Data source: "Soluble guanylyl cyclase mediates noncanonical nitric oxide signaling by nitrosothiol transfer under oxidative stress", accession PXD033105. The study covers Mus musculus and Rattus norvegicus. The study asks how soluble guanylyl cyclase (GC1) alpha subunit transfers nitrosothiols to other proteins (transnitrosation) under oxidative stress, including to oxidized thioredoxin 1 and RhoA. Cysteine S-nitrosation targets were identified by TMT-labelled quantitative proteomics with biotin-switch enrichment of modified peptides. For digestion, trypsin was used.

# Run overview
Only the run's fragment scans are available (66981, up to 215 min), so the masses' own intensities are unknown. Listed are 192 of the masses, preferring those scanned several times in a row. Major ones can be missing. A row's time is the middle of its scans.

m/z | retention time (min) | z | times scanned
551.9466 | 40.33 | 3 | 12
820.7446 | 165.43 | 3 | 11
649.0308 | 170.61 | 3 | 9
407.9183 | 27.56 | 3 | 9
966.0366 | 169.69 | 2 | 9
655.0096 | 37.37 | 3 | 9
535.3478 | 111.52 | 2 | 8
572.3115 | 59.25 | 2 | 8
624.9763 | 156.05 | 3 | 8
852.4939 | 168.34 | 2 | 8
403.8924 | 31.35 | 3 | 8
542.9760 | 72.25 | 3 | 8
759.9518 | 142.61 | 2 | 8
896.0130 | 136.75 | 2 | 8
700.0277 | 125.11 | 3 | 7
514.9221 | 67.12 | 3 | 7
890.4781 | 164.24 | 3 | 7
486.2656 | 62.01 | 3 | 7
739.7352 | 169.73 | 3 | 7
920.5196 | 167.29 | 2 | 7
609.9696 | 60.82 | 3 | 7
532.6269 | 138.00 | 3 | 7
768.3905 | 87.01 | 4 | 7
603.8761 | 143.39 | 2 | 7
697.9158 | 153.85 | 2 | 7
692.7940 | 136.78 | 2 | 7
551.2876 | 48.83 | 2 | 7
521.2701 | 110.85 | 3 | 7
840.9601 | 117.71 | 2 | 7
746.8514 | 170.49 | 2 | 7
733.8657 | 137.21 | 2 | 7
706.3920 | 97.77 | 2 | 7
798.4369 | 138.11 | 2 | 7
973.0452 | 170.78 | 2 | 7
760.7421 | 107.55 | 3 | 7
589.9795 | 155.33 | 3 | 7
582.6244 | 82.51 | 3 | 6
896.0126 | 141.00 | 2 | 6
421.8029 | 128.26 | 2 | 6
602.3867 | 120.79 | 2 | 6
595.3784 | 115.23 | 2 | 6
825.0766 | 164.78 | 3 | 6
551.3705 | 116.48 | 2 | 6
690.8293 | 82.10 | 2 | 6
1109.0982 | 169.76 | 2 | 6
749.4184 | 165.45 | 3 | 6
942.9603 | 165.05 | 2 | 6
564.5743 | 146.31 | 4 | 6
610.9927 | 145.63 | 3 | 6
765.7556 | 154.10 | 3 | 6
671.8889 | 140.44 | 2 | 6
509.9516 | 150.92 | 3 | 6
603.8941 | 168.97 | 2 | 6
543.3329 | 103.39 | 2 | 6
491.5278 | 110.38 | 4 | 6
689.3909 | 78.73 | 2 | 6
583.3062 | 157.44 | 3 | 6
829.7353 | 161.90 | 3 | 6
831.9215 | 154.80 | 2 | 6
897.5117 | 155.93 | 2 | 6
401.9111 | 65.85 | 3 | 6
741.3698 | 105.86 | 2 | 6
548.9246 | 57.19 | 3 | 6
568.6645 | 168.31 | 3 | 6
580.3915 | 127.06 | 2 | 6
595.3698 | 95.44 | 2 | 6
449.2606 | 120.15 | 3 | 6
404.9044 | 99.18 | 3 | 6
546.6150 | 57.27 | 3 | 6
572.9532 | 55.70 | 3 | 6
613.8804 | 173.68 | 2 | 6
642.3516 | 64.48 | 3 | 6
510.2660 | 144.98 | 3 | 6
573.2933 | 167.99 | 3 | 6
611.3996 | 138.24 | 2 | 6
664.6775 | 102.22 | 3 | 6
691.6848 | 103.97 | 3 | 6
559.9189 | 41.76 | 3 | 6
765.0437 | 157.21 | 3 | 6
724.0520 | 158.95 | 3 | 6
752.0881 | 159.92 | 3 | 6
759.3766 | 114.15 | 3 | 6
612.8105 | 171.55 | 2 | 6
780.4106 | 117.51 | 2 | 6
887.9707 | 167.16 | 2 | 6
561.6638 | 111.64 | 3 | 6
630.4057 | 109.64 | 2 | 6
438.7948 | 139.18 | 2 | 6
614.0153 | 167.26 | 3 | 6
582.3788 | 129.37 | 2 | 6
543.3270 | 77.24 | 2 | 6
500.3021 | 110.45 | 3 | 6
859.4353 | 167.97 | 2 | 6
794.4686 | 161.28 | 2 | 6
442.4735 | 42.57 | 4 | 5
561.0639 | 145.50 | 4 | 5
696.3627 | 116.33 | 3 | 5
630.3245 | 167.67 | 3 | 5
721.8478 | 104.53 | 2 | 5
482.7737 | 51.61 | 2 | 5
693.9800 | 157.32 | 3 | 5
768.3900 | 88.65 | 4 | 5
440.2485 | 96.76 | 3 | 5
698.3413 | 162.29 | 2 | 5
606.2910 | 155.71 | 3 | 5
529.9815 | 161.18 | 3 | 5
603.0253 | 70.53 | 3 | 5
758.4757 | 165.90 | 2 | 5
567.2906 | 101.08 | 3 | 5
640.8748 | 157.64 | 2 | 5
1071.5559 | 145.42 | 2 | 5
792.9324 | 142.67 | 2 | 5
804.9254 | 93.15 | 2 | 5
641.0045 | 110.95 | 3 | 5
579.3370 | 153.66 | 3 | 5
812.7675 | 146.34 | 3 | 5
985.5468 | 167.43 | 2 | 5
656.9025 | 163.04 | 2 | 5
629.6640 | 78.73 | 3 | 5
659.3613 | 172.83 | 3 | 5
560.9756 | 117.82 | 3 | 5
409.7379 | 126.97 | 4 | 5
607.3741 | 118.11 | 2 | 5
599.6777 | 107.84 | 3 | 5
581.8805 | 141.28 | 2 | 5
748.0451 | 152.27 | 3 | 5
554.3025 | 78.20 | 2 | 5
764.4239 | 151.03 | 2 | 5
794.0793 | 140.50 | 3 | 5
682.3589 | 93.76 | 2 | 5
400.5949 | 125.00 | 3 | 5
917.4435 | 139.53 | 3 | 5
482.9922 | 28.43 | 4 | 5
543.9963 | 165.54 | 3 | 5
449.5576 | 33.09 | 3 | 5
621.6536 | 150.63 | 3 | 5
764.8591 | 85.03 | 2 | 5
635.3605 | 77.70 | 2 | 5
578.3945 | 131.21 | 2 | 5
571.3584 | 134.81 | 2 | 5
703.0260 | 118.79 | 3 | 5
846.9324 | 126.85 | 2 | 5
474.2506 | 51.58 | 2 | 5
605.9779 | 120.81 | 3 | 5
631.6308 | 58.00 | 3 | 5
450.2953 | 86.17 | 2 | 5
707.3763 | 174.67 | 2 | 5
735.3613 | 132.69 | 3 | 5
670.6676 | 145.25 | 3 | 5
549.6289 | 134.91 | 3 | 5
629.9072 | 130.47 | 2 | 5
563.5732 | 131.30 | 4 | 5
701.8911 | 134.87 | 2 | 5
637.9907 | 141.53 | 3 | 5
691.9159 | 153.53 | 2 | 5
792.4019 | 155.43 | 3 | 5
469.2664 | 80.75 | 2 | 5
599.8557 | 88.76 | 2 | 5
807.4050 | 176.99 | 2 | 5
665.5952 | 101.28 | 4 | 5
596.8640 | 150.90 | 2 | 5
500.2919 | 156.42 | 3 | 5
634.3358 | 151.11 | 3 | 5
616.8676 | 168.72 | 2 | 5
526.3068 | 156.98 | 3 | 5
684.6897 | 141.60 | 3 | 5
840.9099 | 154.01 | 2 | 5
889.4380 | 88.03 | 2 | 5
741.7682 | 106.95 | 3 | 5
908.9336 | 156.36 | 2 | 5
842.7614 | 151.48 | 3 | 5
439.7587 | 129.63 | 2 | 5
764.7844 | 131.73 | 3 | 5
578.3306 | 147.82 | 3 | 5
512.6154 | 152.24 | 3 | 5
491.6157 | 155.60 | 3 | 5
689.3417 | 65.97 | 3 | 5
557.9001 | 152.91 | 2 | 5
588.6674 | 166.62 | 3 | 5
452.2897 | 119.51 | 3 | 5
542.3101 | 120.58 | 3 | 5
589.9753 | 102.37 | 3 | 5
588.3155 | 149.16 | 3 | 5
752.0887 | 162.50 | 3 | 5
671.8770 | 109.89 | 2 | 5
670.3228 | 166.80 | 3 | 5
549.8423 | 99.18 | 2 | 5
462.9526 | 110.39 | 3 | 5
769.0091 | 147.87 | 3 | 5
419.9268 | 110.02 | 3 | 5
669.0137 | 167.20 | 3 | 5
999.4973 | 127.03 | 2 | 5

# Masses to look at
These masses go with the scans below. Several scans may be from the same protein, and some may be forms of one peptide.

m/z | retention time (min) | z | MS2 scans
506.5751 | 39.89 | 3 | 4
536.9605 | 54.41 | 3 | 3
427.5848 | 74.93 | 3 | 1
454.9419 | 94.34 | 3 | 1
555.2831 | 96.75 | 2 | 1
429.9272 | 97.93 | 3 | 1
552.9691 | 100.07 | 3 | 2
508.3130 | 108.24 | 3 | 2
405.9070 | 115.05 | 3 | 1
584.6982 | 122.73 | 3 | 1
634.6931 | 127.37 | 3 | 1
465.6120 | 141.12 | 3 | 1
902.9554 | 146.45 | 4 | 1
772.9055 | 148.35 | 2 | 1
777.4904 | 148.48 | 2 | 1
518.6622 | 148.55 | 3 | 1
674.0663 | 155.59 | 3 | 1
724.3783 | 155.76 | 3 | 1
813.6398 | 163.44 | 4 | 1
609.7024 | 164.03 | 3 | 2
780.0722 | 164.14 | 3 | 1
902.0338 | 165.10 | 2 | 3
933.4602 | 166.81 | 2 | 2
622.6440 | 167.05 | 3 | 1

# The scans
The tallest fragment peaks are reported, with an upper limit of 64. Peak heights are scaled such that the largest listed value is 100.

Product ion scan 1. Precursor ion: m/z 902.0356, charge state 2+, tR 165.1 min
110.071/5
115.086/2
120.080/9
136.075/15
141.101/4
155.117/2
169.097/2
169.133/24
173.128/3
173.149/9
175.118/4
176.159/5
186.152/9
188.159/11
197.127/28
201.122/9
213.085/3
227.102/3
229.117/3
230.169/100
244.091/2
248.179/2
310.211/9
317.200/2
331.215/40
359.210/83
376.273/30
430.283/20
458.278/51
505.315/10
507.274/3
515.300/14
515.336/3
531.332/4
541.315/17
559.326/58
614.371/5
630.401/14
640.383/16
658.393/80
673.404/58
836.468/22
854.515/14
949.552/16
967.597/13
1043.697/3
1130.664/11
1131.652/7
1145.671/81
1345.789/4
Suggested sequence: (tmt)-EVTVPVLYPAEK(tmt)
Confidence: 0.99
Protein: Cell surface glycoprotein MUC18 (Mcam, Q9EPF2, Rattus norvegicus)
Assigned peaks: 136.08 [immonium Y] | 141.10 [int PA-28] | 169.10 [int PA] | 169.13 [int VP-28] | 173.13 [int VT-28] | 197.13 [int VP] | 201.12 [int VT] | 230.17 [whole tag] | 310.21 [int PVL] | 331.22 [a1] | 359.21 [b1] | 376.27 [y1] | 430.28 [a2] | 458.28 [b2] | 505.32 [y2] | 531.33 [a3] | 541.32 [b3-18] | 559.33 [b3] | 630.40 [a4] | 640.38 [b4-18] | 658.39 [b4] | 673.40 [y4] | 836.47 [y5] | 854.52 [b6] | 949.55 [y6] | 967.60 [b7] | 1130.66 [b8] | 1145.67 [y8] | 1345.79 [y10]

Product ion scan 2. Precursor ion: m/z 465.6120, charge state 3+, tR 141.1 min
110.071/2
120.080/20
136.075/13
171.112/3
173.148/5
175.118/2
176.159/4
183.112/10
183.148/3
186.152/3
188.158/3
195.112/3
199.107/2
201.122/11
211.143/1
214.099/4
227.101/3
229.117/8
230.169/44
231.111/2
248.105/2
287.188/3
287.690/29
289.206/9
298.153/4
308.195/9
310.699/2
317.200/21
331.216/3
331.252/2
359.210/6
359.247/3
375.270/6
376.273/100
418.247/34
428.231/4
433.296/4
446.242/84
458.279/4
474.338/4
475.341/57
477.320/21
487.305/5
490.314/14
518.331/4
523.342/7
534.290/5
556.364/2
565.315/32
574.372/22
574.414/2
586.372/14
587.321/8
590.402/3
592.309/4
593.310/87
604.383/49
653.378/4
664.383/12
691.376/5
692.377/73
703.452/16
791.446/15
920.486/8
Suggested sequence: (tmt)-SEFVVEVK(tmt)
Confidence: 0.99
Protein: Cell surface glycoprotein MUC18 (Mcam, Q9EPF2, Rattus norvegicus)
Assigned peaks: 120.08 [immonium F] | 201.12 [int VE-28] | 229.12 [int VE] | 230.17 [whole tag] | 289.21 [a1] | 317.20 [b1] | 359.25 [y1-17] | 376.27 [y1] | 418.25 [a2] | 428.23 [b2-18] | 446.24 [b2] | 475.34 [y2] | 565.32 [a3] | 586.37 [y3-18] | 593.31 [b3] | 604.38 [y3] | 664.38 [a4] | 692.38 [b4] | 703.45 [y4] | 791.45 [b5] | 920.49 [b6]

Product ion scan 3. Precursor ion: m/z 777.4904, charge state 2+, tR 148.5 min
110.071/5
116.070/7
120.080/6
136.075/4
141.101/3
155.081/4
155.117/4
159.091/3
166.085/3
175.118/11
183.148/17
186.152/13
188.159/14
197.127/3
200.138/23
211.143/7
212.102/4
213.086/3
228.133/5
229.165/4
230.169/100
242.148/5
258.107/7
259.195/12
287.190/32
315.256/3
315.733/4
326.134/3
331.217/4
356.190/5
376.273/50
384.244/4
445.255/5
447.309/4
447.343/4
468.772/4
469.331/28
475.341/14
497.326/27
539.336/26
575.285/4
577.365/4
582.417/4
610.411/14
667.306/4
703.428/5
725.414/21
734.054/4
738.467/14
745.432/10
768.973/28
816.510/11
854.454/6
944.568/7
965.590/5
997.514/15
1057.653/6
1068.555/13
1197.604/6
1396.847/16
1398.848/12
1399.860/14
Suggested sequence: (tmt)-GPILQLNNVK(tmt)
Confidence: 0.99
Protein: Cell surface glycoprotein MUC18 (Mcam, Q9EPF2, Rattus norvegicus)
Assigned peaks: 230.17 [whole tag] | 259.20 [a1] | 287.19 [b1] | 356.19 [int QLN] | 376.27 [y1] | 384.24 [b2] | 469.33 [a3] | 475.34 [y2] | 497.33 [b3] | 577.37 [y8-17^2] | 582.42 [a4] | 610.41 [b4] | 703.43 [y4] | 738.47 [b5] | 768.97 [parent-17^2] | 816.51 [y5] | 944.57 [y6] | 965.59 [b7] | 1057.65 [y7]

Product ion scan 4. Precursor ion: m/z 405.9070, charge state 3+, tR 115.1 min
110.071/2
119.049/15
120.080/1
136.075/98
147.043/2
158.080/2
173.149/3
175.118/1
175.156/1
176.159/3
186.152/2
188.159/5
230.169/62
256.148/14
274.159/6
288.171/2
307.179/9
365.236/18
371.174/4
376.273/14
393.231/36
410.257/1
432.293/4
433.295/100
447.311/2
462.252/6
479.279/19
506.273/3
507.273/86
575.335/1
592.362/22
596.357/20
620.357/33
Suggested sequence: unknown

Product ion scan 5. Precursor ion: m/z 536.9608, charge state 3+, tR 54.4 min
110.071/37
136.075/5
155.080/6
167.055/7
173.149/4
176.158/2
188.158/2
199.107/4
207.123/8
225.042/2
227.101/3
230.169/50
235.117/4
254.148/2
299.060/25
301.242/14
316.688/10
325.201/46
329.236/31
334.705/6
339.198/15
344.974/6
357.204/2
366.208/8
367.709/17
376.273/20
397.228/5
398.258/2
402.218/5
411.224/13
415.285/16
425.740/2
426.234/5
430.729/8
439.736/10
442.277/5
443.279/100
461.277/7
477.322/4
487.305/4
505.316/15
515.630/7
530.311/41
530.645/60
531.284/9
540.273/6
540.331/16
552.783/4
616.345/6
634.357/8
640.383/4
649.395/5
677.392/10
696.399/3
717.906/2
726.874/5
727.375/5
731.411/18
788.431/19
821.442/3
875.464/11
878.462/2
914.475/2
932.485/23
Suggested sequence: (tmt)-VNPHGSGPEEK(tmt)
Confidence: 0.99
Protein: Glypican-1 (Gpc1, P35053, Rattus norvegicus)
Assigned peaks: 110.07 [immonium H] | 155.08 [int GP] | 199.11 [int PE-28] | 207.12 [int PH-28] | 227.10 [int PE] | 230.17 [whole tag] | 235.12 [int PH] | 301.24 [a1] | 329.24 [b1] | 339.20 [b4^2] | 357.20 [y4-18^2] | 366.21 [y4^2] | 367.71 [b5^2] | 376.27 [y1] | 402.22 [b6-18^2] | 411.22 [b6^2] | 415.29 [a2] | 430.73 [b7-18^2] | 439.74 [b7^2] | 443.28 [b2] | 487.31 [y2-18] | 505.32 [y2] | 531.28 [parent-17^3] | 540.33 [b3] | 552.78 [b9^2] | 616.35 [y3-18] | 634.36 [y3] | 649.40 [a4] | 677.39 [b4] | 731.41 [y4] | 788.43 [y5] | 821.44 [b6] | 875.46 [y6] | 878.46 [b7] | 914.48 [y7-18] | 932.49 [y7]

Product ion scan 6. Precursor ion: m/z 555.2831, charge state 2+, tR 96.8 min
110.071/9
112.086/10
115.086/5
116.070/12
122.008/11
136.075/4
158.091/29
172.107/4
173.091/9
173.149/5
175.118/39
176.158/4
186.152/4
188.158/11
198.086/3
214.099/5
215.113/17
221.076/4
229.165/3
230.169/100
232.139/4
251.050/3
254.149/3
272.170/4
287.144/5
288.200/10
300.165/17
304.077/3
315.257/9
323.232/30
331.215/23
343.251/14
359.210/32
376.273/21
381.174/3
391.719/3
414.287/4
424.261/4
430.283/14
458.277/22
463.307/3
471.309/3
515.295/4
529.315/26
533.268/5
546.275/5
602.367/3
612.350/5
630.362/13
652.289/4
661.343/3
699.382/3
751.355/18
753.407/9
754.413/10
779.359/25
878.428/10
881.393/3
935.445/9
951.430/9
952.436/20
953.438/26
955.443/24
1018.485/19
Suggested sequence: (tmt)-EVATC(mmts)VGR
Confidence: 0.99
Protein: Cell surface glycoprotein MUC18 (Mcam, Q9EPF2, Rattus norvegicus)
Assigned peaks: 112.09 [immonium R-17] | 158.09 [y1-17] | 175.12 [y1] | 215.11 [y2-17] | 230.17 [whole tag] | 232.14 [y2] | 331.22 [a1] | 359.21 [b1] | 430.28 [a2] | 458.28 [b2] | 529.32 [b3] | 546.28 [parent-18^2] | 602.37 [a4] | 612.35 [b4-18] | 630.36 [b4] | 652.29 [y6] | 751.36 [y7] | 779.36 [b5] | 878.43 [b6] | 935.45 [b7]

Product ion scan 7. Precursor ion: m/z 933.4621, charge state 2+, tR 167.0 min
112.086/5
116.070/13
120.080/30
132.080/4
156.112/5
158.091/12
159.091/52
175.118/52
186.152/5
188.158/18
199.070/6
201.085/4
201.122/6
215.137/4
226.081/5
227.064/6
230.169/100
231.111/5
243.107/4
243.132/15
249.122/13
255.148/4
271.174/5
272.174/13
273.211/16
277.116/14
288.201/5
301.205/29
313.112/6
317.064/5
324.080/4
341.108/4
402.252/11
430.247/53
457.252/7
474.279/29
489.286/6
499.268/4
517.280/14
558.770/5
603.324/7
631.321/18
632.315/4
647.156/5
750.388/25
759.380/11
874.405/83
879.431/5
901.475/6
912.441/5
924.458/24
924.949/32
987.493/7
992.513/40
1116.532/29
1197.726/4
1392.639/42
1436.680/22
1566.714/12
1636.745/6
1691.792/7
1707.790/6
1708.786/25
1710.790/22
Suggested sequence: (tmt)-AESNQDLEFEWLR
Confidence: 0.99
Protein: Cell surface glycoprotein MUC18 (Mcam, Q9EPF2, Rattus norvegicus)
Assigned peaks: 112.09 [immonium R-17] | 120.08 [immonium F] | 158.09 [y1-17] | 159.09 [immonium W] | 175.12 [y1] | 215.14 [int LE-28] | 230.17 [whole tag] | 243.11 [int NQ] | 243.13 [int LE] | 249.12 [int EF-28] | 271.17 [y2-17] | 273.21 [a1] | 277.12 [int EF] | 288.20 [y2] | 301.21 [b1] | 402.25 [a2] | 430.25 [b2] | 457.25 [y3-17] | 474.28 [y3] | 489.29 [a3] | 499.27 [b3-18] | 517.28 [b3] | 603.32 [y4] | 631.32 [b4] | 750.39 [y5] | 759.38 [b5] | 874.41 [b6] | 879.43 [y6] | 924.46 [parent-18^2] | 924.95 [parent-17^2] | 987.49 [b7] | 992.51 [y7] | 1116.53 [b8] | 1392.64 [b10] | 1436.68 [y11] | 1691.79 [b12]

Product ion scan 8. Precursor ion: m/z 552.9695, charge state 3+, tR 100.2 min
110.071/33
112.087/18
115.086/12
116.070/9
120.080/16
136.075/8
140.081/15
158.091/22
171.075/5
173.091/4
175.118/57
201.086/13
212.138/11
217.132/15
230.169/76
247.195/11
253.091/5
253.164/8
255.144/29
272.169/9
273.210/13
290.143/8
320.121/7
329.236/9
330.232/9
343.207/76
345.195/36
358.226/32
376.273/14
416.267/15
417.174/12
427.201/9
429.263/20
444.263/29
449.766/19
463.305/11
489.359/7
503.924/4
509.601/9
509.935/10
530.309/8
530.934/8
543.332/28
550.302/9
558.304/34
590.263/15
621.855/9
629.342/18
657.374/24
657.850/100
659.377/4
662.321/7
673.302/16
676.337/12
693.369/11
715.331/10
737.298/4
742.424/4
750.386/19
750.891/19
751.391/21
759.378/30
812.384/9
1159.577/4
Suggested sequence: (tmt)-QAEALRPFGDAPR
Confidence: 0.99
Protein: Glypican-1 (Gpc1, P35053, Rattus norvegicus)
Assigned peaks: 112.09 [immonium R-17] | 120.08 [immonium F] | 158.09 [y1-17] | 173.09 [int AE-28] | 175.12 [y1] | 201.09 [int AE] | 230.17 [whole tag] | 255.14 [y2-17] | 272.17 [y2] | 320.12 [int FGD] | 330.23 [a1] | 343.21 [y3] | 358.23 [b1] | 417.17 [int PFGD] | 429.26 [b2] | 449.77 [b6^2] | 530.31 [a3] | 550.30 [y10^2] | 558.30 [b3] | 629.34 [b4] | 657.85 [b10^2] | 662.32 [y6] | 693.37 [b11^2] | 742.42 [b5] | 759.38 [y7]
Likely also present: (tmt)-DVVNM(ox)LM(ox)YHDR [z=3] - 290.14 [y2] | 427.20 [y3] | 444.26 [b2] | 543.33 [b3] | 590.26 [y4] | 657.37 [b4] | 737.30 [y5]

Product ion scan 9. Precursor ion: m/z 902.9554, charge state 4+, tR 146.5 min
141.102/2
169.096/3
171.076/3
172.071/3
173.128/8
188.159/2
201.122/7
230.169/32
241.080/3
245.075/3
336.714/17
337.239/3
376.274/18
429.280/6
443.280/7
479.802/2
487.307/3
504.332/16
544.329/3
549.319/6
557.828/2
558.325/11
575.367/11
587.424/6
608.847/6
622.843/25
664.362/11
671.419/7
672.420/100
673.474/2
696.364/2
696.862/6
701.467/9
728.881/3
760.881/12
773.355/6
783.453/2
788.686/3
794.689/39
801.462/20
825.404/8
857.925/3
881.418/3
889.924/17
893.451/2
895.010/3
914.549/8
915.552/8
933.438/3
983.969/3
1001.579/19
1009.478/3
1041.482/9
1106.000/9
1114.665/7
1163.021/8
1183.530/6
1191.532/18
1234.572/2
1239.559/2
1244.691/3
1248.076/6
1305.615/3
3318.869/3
Suggested sequence: (tmt)-K(tmt)NPSTEEM(ox)EEESTDENGLLSLEPAQK(tmt)
Confidence: 0.99
Protein: Cell surface glycoprotein MUC18 (Mcam, Q9EPF2, Rattus norvegicus)
Assigned peaks: 141.10 [int PA-28] | 169.10 [int PA] | 172.07 [int NG] | 173.13 [int LS-28] | 201.12 [int LS] | 230.17 [whole tag] | 245.08 [int DE] | 336.71 [y4^2] | 376.27 [y1] | 443.28 [b4^2] | 487.31 [y2-17] | 504.33 [y2] | 549.32 [b6-18^2] | 557.83 [y8^2] | 558.33 [b6^2] | 575.37 [y3] | 587.42 [b1] | 622.84 [b7^2] | 672.42 [y4] | 673.47 [a2] | 696.36 [b8^2] | 701.47 [b2] | 760.88 [b9^2] | 783.45 [y5-18] | 801.46 [y5] | 825.40 [b10^2] | 881.42 [b11-17^2] | 889.92 [b11^2] | 914.55 [y6] | 915.55 [y6 M+1] | 933.44 [b12^2] | 983.97 [b13^2] | 1001.58 [y7] | 1041.48 [b14^2] | 1106.00 [b15^2] | 1114.67 [y8] | 1163.02 [b16^2] | 1191.53 [b17^2] | 1239.56 [b18-17^2] | 1244.69 [b7] | 1248.08 [b18^2]

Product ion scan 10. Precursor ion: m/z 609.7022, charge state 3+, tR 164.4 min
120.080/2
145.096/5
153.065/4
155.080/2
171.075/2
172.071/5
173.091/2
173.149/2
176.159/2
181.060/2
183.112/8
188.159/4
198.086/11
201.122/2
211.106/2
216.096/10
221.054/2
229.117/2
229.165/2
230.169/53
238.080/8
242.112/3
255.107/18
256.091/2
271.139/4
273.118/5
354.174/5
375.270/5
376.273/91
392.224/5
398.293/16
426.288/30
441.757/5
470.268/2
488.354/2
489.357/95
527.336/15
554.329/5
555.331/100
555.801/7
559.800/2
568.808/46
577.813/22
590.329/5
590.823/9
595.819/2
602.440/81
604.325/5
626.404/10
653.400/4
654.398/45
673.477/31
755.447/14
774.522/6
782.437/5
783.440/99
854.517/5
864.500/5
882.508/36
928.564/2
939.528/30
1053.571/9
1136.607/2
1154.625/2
Suggested sequence: (tmt)-PVEVEVGNTALLK(tmt)
Confidence: 0.99
Protein: Cell surface glycoprotein MUC18 (Mcam, Q9EPF2, Rattus norvegicus)
Assigned peaks: 145.10 [int TA-28] | 155.08 [int TA-18] | 172.07 [int GN] | 173.09 [int TA] | 198.09 [int NT-18] | 201.12 [int VE-28] | 211.11 [int VE-18] | 216.10 [int NT] | 229.12 [int VE] | 230.17 [whole tag] | 255.11 [int GNT-18] | 271.14 [int VGN] | 273.12 [int GNT] | 376.27 [y1] | 398.29 [a2] | 426.29 [b2] | 489.36 [y2] | 527.34 [a3] | 555.33 [b3] | 602.44 [y3] | 626.40 [a4] | 654.40 [b4] | 673.48 [y4] | 755.45 [a5] | 774.52 [y5] | 783.44 [b5] | 854.52 [a6] | 864.50 [b6-18] | 882.51 [b6] | 928.56 [y7-17] | 939.53 [b7] | 1053.57 [b8] | 1136.61 [b9-18] | 1154.63 [b9]

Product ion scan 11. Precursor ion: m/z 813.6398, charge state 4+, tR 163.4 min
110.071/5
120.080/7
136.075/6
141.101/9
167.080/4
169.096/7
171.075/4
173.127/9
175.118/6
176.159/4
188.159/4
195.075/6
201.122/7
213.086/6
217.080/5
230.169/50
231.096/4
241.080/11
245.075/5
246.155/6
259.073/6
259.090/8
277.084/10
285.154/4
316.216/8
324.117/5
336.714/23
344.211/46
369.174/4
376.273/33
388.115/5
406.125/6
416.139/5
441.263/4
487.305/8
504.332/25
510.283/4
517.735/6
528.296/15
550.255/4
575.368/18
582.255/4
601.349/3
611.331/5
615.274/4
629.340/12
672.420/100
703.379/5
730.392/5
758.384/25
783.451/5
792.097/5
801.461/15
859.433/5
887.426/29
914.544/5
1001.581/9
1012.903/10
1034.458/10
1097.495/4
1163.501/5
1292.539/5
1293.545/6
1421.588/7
Against scan 9, the neutral mass is about 357.26 Da lighter. Recurring here: that scan's y1, y2, y3, y4, y4^2, y5, y6 and y7. Moved by the same mass: that scan's b2 to 344.21 (b1 here), b7 to 887.43 (b6 here).
Suggested sequence: (tmt)-NPSTEEM(ox)EEESTDENGLLSLEPAQK(tmt)
Confidence: 0.99
Protein: Cell surface glycoprotein MUC18 (Mcam, Q9EPF2, Rattus norvegicus)
Assigned peaks: 141.10 [int PA-28] | 169.10 [int PA] | 173.13 [int LS-28] | 201.12 [int LS] | 213.09 [int TE-18] | 217.08 [int ES] | 230.17 [whole tag] | 231.10 [int TE] | 241.08 [int EE-18] | 245.08 [int DE] | 259.07 [int EM(ox)-18] | 259.09 [int EE] | 277.08 [int EM(ox)] | 285.15 [int NGL] | 316.22 [a1] | 336.71 [y4^2] | 344.21 [b1] | 376.27 [y1] | 388.12 [int EEM(ox)-18] | 406.13 [int EEM(ox)] | 416.14 [int DENG] | 441.26 [b2] | 487.31 [y2-17] | 504.33 [y2] | 510.28 [b3-18] | 528.30 [b3] | 575.37 [y3] | 601.35 [a4] | 611.33 [b4-18] | 629.34 [b4] | 672.42 [y4] | 730.39 [a5] | 758.38 [b5] | 783.45 [y5-18] | 801.46 [y5] | 859.43 [a6] | 887.43 [b6] | 914.54 [y6] | 1001.58 [y7] | 1034.46 [b7] | 1163.50 [b8] | 1292.54 [b9] | 1293.55 [b9 M+1] | 1421.59 [b10]

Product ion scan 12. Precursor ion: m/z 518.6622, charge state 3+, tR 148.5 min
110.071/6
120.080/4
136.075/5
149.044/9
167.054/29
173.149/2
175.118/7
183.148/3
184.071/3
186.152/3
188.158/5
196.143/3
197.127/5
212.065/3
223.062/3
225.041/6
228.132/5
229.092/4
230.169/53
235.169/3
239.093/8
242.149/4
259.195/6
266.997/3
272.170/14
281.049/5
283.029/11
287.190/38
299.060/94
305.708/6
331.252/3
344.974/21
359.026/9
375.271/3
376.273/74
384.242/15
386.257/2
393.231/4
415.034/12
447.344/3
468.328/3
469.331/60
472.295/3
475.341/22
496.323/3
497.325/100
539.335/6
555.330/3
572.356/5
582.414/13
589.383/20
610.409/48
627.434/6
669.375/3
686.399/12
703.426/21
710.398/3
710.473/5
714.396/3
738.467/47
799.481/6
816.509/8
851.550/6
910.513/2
The same neutral mass as scan 3, at another charge and at about the same time. Recurring here: scan 3's b2, b3, b4, b5, y1, y2, y4 and y5.
Suggested sequence: (tmt)-GPILQLNNVK(tmt)
Confidence: 0.99
Protein: Cell surface glycoprotein MUC18 (Mcam, Q9EPF2, Rattus norvegicus)
Assigned peaks: 228.13 [int LN] | 229.09 [int NN] | 230.17 [whole tag] | 242.15 [int LQ] | 259.20 [a1] | 287.19 [b1] | 376.27 [y1] | 384.24 [b2] | 469.33 [a3] | 475.34 [y2] | 497.33 [b3] | 572.36 [y3-17] | 582.41 [a4] | 589.38 [y3] | 610.41 [b4] | 686.40 [y4-17] | 703.43 [y4] | 710.47 [a5] | 738.47 [b5] | 799.48 [y5-17] | 816.51 [y5] | 851.55 [b6]

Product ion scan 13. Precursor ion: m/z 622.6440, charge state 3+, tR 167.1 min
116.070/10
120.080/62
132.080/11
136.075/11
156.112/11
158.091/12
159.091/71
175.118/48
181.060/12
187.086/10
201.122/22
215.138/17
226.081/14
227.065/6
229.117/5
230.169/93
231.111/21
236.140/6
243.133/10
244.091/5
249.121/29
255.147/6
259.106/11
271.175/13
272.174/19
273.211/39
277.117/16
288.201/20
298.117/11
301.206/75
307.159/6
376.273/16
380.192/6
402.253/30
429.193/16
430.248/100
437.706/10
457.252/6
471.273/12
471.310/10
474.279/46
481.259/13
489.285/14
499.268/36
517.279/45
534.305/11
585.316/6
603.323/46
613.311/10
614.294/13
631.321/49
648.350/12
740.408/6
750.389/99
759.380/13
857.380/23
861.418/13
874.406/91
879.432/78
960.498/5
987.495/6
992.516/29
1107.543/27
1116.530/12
The same neutral mass as scan 7, at another charge and at about the same time. The peaks in common include scan 7's b8, y1, y2, y3, y4, y5, y6 and y7.
Suggested sequence: (tmt)-AESNQDLEFEWLR
Confidence: 0.99
Protein: Cell surface glycoprotein MUC18 (Mcam, Q9EPF2, Rattus norvegicus)
Assigned peaks: 120.08 [immonium F] | 158.09 [y1-17] | 159.09 [immonium W] | 175.12 [y1] | 201.12 [int DL-28] | 215.14 [int LE-28] | 229.12 [int DL] | 230.17 [whole tag] | 243.13 [int LE] | 244.09 [int QD] | 249.12 [int EF-28] | 259.11 [int EF-18] | 271.18 [y2-17] | 273.21 [a1] | 277.12 [int EF] | 288.20 [y2] | 301.21 [b1] | 402.25 [a2] | 430.25 [b2] | 457.25 [y3-17] | 474.28 [y3] | 489.29 [a3] | 499.27 [b3-18] | 517.28 [b3] | 585.32 [y4-18] | 603.32 [y4] | 613.31 [b4-18] | 614.29 [b4-17] | 631.32 [b4] | 750.39 [y5] | 759.38 [b5] | 857.38 [b6-17] | 861.42 [y6-18] | 874.41 [b6] | 879.43 [y6] | 987.50 [b7] | 992.52 [y7] | 1107.54 [y8] | 1116.53 [b8]

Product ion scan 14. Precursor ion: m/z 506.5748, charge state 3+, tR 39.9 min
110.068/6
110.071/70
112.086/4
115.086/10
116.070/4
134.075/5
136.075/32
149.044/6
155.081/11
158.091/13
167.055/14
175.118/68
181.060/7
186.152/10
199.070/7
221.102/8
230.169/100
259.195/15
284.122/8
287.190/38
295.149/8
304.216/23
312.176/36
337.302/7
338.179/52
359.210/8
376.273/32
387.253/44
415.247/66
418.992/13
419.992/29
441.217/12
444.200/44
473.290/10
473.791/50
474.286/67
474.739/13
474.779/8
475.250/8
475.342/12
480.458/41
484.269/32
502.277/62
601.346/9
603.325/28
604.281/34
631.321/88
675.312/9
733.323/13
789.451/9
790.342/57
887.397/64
Suggested sequence: (tmt)-GQSEPGEYEHR
Confidence: 0.99
Protein: Cell surface glycoprotein MUC18 (Mcam, Q9EPF2, Rattus norvegicus)
Assigned peaks: 110.07 [immonium H] | 112.09 [immonium R-17] | 136.08 [immonium Y] | 155.08 [int PG] | 158.09 [y1-17] | 175.12 [y1] | 230.17 [whole tag] | 259.20 [a1] | 284.12 [int EPG] | 287.19 [b1] | 295.15 [y2-17] | 312.18 [y2] | 387.25 [a2] | 415.25 [b2] | 441.22 [y3] | 444.20 [y7^2] | 474.29 [a3] | 484.27 [b3-18] | 502.28 [b3] | 603.33 [a4] | 604.28 [y4] | 631.32 [b4] | 733.32 [y5] | 790.34 [y6] | 887.40 [y7]

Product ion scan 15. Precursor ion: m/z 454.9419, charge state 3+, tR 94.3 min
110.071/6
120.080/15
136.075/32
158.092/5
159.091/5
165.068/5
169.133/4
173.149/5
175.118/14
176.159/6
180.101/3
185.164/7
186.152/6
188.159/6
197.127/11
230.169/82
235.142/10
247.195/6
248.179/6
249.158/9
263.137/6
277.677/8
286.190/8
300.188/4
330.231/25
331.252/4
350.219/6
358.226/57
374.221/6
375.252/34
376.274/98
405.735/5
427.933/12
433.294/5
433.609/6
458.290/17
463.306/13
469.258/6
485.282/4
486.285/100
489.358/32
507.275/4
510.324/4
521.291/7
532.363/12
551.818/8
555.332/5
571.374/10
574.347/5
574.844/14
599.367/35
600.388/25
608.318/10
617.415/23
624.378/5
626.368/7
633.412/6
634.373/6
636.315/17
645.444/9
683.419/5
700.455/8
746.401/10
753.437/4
Suggested sequence: (tmt)-QQIM(ox)QLK(tmt)
Confidence: 0.99
Protein: Glypican-1 (Gpc1, P35053, Rattus norvegicus)
Assigned peaks: 230.17 [whole tag] | 330.23 [a1] | 358.23 [b1] | 376.27 [y1] | 433.61 [parent-64^3] | 458.29 [a2] | 469.26 [b2-17] | 486.29 [b2] | 489.36 [y2] | 571.37 [a3] | 599.37 [b3] | 600.39 [y3-17] | 617.42 [y3] | 700.46 [y4-64] | 746.40 [b4]

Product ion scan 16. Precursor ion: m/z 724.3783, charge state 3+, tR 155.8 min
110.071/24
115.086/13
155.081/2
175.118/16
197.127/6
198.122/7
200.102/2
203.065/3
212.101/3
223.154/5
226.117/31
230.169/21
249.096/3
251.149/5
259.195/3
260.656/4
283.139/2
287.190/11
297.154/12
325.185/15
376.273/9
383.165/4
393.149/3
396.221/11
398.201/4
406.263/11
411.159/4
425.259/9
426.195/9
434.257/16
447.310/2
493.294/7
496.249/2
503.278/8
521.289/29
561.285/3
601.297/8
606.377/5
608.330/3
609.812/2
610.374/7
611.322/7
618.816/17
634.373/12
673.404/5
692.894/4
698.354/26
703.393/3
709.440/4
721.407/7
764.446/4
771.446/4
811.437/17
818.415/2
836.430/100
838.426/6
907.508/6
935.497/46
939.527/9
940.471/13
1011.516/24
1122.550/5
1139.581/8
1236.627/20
Suggested sequence: (tmt)-GFSLSDVPQAEISGEHLR
Confidence: 0.99
Protein: Glypican-1 (Gpc1, P35053, Rattus norvegicus)
Assigned peaks: 110.07 [immonium H] | 175.12 [y1] | 197.13 [int VP] | 198.12 [int PQ-28] | 200.10 [int QA] | 203.07 [int SD] | 223.15 [int HL-28] | 226.12 [int PQ] | 230.17 [whole tag] | 251.15 [int HL] | 259.20 [a1] | 287.19 [b1] | 297.15 [int PQA] | 325.19 [int VPQ] | 396.22 [int VPQA] | 406.26 [a2] | 411.16 [int SGEH] | 425.26 [y3] | 426.20 [int PQAE] | 434.26 [b2] | 493.29 [a3] | 503.28 [b3-18] | 521.29 [b3] | 561.29 [y10-18^2] | 606.38 [a4] | 609.81 [y11-18^2] | 611.32 [y5] | 618.82 [y11^2] | 634.37 [b4] | 698.35 [y6] | 703.39 [b5-18] | 721.41 [b5] | 811.44 [y7] | 818.42 [b6-18] | 836.43 [b6] | 907.51 [a7] | 935.50 [b7] | 940.47 [y8] | 1011.52 [y9] | 1122.55 [y10-17] | 1139.58 [y10] | 1236.63 [y11]

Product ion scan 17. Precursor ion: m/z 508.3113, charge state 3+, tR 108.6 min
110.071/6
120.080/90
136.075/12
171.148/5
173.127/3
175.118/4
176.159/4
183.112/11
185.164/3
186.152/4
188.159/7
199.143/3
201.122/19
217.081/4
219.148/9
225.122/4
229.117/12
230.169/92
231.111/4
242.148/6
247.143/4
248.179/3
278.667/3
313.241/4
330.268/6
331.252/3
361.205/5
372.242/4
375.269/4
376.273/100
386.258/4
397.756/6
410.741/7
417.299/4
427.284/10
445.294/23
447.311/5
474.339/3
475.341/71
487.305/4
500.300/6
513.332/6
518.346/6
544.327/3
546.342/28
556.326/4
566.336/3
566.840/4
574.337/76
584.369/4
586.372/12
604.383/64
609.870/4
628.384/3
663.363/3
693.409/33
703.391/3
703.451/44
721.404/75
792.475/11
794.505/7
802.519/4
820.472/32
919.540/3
Compared with scan 2, the neutral mass is about 128.10 Da heavier. Recurring here: that scan's y1, y2, y3 and y4. Shifted by that mass: that scan's b1 to 445.29 (b2 here), b2 to 574.34 (b3 here), b3 to 721.40 (b4 here), b4 to 820.47 (b5 here), b5 to 919.54 (b6 here).
Suggested sequence: K(tmt)SEFVVEVK(tmt)
Confidence: 0.95
Protein: Cell surface glycoprotein MUC18 (Mcam, Q9EPF2, Rattus norvegicus)
Assigned peaks: 120.08 [immonium F] | 171.15 [int VV-28] | 199.14 [int VV] | 201.12 [int VE-28] | 217.08 [int SE] | 219.15 [int FV-28] | 229.12 [int VE] | 230.17 [whole tag] | 247.14 [int FV] | 278.67 [b3-18^2] | 330.27 [a1] | 361.21 [b4^2] | 376.27 [y1] | 410.74 [b5^2] | 417.30 [a2] | 427.28 [b2-18] | 445.29 [b2] | 475.34 [y2] | 546.34 [a3] | 556.33 [b3-18] | 574.34 [b3] | 586.37 [y3-18] | 604.38 [y3] | 693.41 [a4] | 703.39 [b4-18] | 703.45 [y4] | 721.40 [b4] | 792.48 [a5] | 802.52 [y5] | 820.47 [b5] | 919.54 [b6]

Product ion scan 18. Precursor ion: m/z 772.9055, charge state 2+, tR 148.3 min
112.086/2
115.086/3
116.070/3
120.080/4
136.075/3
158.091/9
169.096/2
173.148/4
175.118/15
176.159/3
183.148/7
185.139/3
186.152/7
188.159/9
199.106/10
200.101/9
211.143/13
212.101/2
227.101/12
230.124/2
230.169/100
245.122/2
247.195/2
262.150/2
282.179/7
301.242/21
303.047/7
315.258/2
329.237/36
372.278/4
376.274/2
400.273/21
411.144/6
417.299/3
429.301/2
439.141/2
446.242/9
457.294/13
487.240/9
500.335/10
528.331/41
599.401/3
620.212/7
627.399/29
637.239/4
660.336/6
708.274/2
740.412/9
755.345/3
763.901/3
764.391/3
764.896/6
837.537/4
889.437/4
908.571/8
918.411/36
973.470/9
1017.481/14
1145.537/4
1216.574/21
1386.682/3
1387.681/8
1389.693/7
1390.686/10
Suggested sequence: (tmt)-VAQVPLAPEC(mmts)SR
Confidence: 0.99
Protein: Glypican-1 (Gpc1, P35053, Rattus norvegicus)
Assigned peaks: 112.09 [immonium R-17] | 158.09 [y1-17] | 169.10 [int AP] | 175.12 [y1] | 183.15 [int PL-28] | 199.11 [int PE-28] | 200.10 [int AQ] | 211.14 [int PL] | 227.10 [int PE] | 230.17 [whole tag] | 245.12 [y2-17] | 262.15 [y2] | 282.18 [int PLA] | 301.24 [a1] | 329.24 [b1] | 372.28 [a2] | 400.27 [b2] | 411.14 [y3] | 500.34 [a3] | 528.33 [b3] | 599.40 [a4] | 620.21 [y5-17] | 627.40 [b4] | 637.24 [y5] | 708.27 [y6] | 763.90 [parent-18^2] | 764.39 [parent-17^2] | 837.54 [b6] | 908.57 [b7] | 918.41 [y8] | 1017.48 [y9] | 1145.54 [y10] | 1216.57 [y11]

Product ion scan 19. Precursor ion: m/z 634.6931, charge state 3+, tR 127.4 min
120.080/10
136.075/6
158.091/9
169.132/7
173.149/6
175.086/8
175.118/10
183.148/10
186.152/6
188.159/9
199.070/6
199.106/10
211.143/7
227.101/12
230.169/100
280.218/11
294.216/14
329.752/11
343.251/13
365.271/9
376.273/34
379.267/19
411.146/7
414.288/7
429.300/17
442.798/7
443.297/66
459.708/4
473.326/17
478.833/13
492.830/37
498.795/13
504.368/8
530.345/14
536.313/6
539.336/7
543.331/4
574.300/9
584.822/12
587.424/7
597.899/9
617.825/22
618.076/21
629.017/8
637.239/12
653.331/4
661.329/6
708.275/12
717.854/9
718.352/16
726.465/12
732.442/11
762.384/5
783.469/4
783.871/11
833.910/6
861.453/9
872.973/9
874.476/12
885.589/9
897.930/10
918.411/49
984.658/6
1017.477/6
Against scan 18, the neutral mass is about 357.26 Da heavier. Recurring here: scan 18's y1, y3, y5, y6, y8 and y9. Shifted by that mass: that scan's b3 to 885.59 (b4 here), b4 to 984.66 (b5 here).
Suggested sequence: (tmt)-K(tmt)VAQVPLAPEC(mmts)SR
Confidence: 0.99
Protein: Glypican-1 (Gpc1, P35053, Rattus norvegicus)
Assigned peaks: 158.09 [y1-17] | 175.12 [y1] | 230.17 [whole tag] | 294.22 [b1^2] | 379.27 [b3^2] | 411.15 [y3] | 443.30 [b4^2] | 459.71 [y8^2] | 492.83 [b5^2] | 587.42 [b1] | 597.90 [b7^2] | 629.02 [parent-17^3] | 637.24 [y5] | 708.28 [y6] | 885.59 [b4] | 918.41 [y8] | 984.66 [b5] | 1017.48 [y9]

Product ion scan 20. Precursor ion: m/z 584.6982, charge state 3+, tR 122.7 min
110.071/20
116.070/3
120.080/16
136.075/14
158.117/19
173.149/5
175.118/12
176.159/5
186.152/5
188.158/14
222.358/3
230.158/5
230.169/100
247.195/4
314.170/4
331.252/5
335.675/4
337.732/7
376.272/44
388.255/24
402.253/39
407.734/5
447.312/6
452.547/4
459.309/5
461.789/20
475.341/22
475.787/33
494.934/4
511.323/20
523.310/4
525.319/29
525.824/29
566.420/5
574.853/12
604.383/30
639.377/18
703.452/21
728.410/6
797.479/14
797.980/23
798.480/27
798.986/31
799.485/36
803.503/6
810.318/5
Relative to scan 17, this peptide measures about 229.16 Da heavier. The peaks in common include scan 17's y1, y2, y3 and y4. Moved by the same mass, divided by the ion's charge: scan 17's b3 to 803.50, b4^2 to 475.79, b5^2 to 525.32.
Suggested sequence: (tmt)-K(tmt)SEFVVEVK(tmt)
Confidence: 0.99
Protein: Cell surface glycoprotein MUC18 (Mcam, Q9EPF2, Rattus norvegicus)
Assigned peaks: 120.08 [immonium F] | 230.17 [whole tag] | 337.73 [b2^2] | 376.27 [y1] | 402.25 [b3^2] | 475.34 [y2] | 475.79 [b4^2] | 525.32 [b5^2] | 525.82 [b5^2 M+1] | 574.85 [b6^2] | 604.38 [y3] | 639.38 [b7^2] | 703.45 [y4] | 803.50 [b3]

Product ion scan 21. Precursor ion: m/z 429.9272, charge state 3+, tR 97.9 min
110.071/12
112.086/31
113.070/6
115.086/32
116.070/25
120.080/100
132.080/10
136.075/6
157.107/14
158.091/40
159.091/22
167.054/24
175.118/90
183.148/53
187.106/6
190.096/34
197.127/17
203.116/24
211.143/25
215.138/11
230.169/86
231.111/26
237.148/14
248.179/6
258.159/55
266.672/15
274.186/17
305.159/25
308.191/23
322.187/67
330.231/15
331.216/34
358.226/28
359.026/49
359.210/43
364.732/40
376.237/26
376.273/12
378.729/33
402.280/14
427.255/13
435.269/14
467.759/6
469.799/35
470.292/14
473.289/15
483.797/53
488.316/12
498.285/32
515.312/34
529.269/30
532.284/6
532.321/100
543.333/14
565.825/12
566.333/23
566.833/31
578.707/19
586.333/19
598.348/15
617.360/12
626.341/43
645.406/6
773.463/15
Suggested sequence: (tmt)-ERQIPIFR
Confidence: 0.99
Protein: Cell surface glycoprotein MUC18 (Mcam, Q9EPF2, Rattus norvegicus)
Assigned peaks: 112.09 [immonium R-17] | 120.08 [immonium F] | 157.11 [y1-18] | 158.09 [y1-17] | 175.12 [y1] | 183.15 [int IP-28] | 211.14 [int IP] | 230.17 [whole tag] | 258.16 [b2^2] | 305.16 [y2-17] | 322.19 [y2] | 331.22 [a1] | 359.21 [b1] | 378.73 [b4^2] | 427.26 [b5^2] | 435.27 [y3] | 483.80 [b6^2] | 498.29 [b2-17] | 515.31 [b2] | 532.32 [y4] | 626.34 [b3-17] | 645.41 [y5] | 773.46 [y6]

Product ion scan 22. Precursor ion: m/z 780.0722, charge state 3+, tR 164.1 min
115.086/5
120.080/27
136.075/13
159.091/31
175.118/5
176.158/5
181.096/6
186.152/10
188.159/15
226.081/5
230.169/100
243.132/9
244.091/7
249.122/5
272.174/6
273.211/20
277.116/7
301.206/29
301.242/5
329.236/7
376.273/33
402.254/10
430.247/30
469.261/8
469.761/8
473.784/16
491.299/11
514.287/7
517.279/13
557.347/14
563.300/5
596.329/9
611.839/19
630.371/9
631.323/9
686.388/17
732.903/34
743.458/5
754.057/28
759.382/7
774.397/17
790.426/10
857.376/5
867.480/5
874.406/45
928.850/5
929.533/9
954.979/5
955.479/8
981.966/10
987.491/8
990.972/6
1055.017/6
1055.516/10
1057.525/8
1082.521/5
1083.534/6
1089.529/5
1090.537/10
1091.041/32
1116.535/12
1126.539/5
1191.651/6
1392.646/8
Compared with scan 13, the neutral mass is about 472.28 Da heavier. The peaks in common include that scan's b1, b2, b3, b4, b5, b6, b7 and b8.
Suggested sequence: (tmt)-AESNQDLEFEWLRDK(tmt)
Confidence: 0.99
Protein: Cell surface glycoprotein MUC18 (Mcam, Q9EPF2, Rattus norvegicus)
Assigned peaks: 120.08 [immonium F] | 159.09 [immonium W] | 230.17 [whole tag] | 243.13 [int LE] | 244.09 [int QD] | 249.12 [int EF-28] | 273.21 [a1] | 277.12 [int EF] | 301.21 [b1] | 376.27 [y1] | 402.25 [a2] | 430.25 [b2] | 473.78 [y5^2] | 491.30 [y2] | 517.28 [b3] | 611.84 [y7^2] | 630.37 [y3-17] | 631.32 [b4] | 732.90 [y9^2] | 743.46 [y4-17] | 759.38 [b5] | 774.40 [parent-17^3] | 857.38 [b6-17] | 874.41 [b6] | 929.53 [y5-17] | 954.98 [y13^2] | 955.48 [y13^2 M+1] | 981.97 [b14^2] | 987.49 [b7] | 1116.54 [b8] | 1392.65 [b10]

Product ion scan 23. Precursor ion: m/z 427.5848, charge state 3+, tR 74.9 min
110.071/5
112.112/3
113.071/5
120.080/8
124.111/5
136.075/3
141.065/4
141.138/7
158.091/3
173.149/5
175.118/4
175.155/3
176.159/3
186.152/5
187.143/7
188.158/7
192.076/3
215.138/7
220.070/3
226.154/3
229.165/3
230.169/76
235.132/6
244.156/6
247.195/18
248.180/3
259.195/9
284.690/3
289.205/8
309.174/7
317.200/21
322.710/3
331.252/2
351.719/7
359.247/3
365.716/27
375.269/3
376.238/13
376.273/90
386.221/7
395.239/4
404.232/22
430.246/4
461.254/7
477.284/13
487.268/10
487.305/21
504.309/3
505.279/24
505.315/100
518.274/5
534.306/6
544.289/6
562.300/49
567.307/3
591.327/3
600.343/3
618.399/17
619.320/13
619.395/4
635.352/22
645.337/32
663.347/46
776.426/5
Suggested sequence: (tmt)-SSTGTLEK(tmt)
Confidence: 0.99
Protein: Glypican-1 (Gpc1, P35053, Rattus norvegicus)
Assigned peaks: 187.14 [int TL-28] | 215.14 [int TL] | 230.17 [whole tag] | 244.16 [y2-18^2] | 289.21 [a1] | 317.20 [b1] | 359.25 [y1-17] | 376.24 [a2] | 376.27 [y1] | 386.22 [b2-18] | 404.23 [b2] | 477.28 [a3] | 487.27 [b3-18] | 487.31 [y2-18] | 505.28 [b3] | 505.32 [y2] | 534.31 [a4] | 544.29 [b4-18] | 562.30 [b4] | 618.40 [y3] | 635.35 [a5] | 645.34 [b5-18] | 663.35 [b5] | 776.43 [b6]

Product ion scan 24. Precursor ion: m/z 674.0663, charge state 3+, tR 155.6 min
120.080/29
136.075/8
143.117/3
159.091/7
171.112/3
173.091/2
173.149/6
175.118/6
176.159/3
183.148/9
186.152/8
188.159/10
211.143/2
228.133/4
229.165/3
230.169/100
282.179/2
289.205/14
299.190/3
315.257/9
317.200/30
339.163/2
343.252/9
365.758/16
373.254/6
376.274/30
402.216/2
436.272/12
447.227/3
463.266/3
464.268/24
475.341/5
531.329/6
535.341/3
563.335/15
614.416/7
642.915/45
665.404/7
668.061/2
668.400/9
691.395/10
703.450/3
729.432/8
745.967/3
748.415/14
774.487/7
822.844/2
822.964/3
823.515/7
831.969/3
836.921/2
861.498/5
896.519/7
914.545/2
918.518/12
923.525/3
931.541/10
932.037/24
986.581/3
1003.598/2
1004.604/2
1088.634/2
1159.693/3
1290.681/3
Suggested sequence: (tmt)-SFVQGLGVASDVVRK(tmt)
Confidence: 0.99
Protein: Glypican-1 (Gpc1, P35053, Rattus norvegicus)
Assigned peaks: 120.08 [immonium F] | 143.12 [int GL-28] | 171.11 [int GL] | 228.13 [int VQ] | 230.17 [whole tag] | 289.21 [a1] | 317.20 [b1] | 365.76 [y4^2] | 376.27 [y1] | 436.27 [a2] | 464.27 [b2] | 535.34 [a3] | 563.34 [b3] | 614.42 [y3-17] | 665.40 [y11^2] | 668.06 [parent-18^3] | 691.40 [b4] | 729.43 [y12^2] | 748.42 [b5] | 822.96 [b14^2] | 861.50 [b6] | 918.52 [b7] | 986.58 [y7-17] | 1003.60 [y7] | 1004.60 [y7 M+1] | 1088.63 [b9] | 1159.69 [y9] | 1290.68 [b11]

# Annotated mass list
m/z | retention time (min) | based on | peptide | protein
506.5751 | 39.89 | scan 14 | (tmt)-GQSEPGEYEHR | Mcam
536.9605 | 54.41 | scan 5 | (tmt)-VNPHGSGPEEK(tmt) | Gpc1
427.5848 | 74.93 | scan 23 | (tmt)-SSTGTLEK(tmt) | Gpc1
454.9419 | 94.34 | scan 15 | (tmt)-QQIM(ox)QLK(tmt) | Gpc1
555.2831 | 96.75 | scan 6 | (tmt)-EVATC(mmts)VGR | Mcam
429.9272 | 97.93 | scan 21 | (tmt)-ERQIPIFR | Mcam
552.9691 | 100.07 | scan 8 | (tmt)-QAEALRPFGDAPR | Gpc1
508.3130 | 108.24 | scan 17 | K(tmt)SEFVVEVK(tmt) | Mcam
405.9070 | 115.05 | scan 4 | unlabelled | -
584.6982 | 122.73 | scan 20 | (tmt)-K(tmt)SEFVVEVK(tmt) | Mcam
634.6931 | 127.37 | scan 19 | (tmt)-K(tmt)VAQVPLAPEC(mmts)SR | Gpc1
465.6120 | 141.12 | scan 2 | (tmt)-SEFVVEVK(tmt) | Mcam
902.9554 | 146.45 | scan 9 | (tmt)-K(tmt)NPSTEEM(ox)EEESTDENGLLSLEPAQK(tmt) | Mcam
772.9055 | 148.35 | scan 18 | (tmt)-VAQVPLAPEC(mmts)SR | Gpc1
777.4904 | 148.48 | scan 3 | (tmt)-GPILQLNNVK(tmt) | Mcam
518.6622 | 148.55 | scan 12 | (tmt)-GPILQLNNVK(tmt) | Mcam
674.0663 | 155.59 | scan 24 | (tmt)-SFVQGLGVASDVVRK(tmt) | Gpc1
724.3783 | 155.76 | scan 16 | (tmt)-GFSLSDVPQAEISGEHLR | Gpc1
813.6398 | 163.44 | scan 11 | (tmt)-NPSTEEM(ox)EEESTDENGLLSLEPAQK(tmt) | Mcam
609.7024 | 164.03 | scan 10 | (tmt)-PVEVEVGNTALLK(tmt) | Mcam
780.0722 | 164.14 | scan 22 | (tmt)-AESNQDLEFEWLRDK(tmt) | Mcam
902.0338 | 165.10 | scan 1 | (tmt)-EVTVPVLYPAEK(tmt) | Mcam
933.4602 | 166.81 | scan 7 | (tmt)-AESNQDLEFEWLR | Mcam
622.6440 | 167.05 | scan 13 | (tmt)-AESNQDLEFEWLR | Mcam

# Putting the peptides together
- Scans 1, 2, 3, 6, 7, 9, 10, 11, 12, 13, 14, 17, 20, 21 and 22: 12 peptides of Cell surface glycoprotein MUC18 (Mcam, Q9EPF2, Rattus norvegicus). These scans cover residues 37-49, 70-77, 83-93, 159-166, 242-253, 289-314, 369-383, 391-400 and 607-615 of its 648 residues.
- Scans 5, 8, 15, 16, 18, 19, 23 and 24: 8 peptides of Glypican-1 (Gpc1, P35053, Rattus norvegicus). These scans cover residues 43-60, 195-207, 222-248, 348-358, 370-377 and 455-461 of its 558 residues.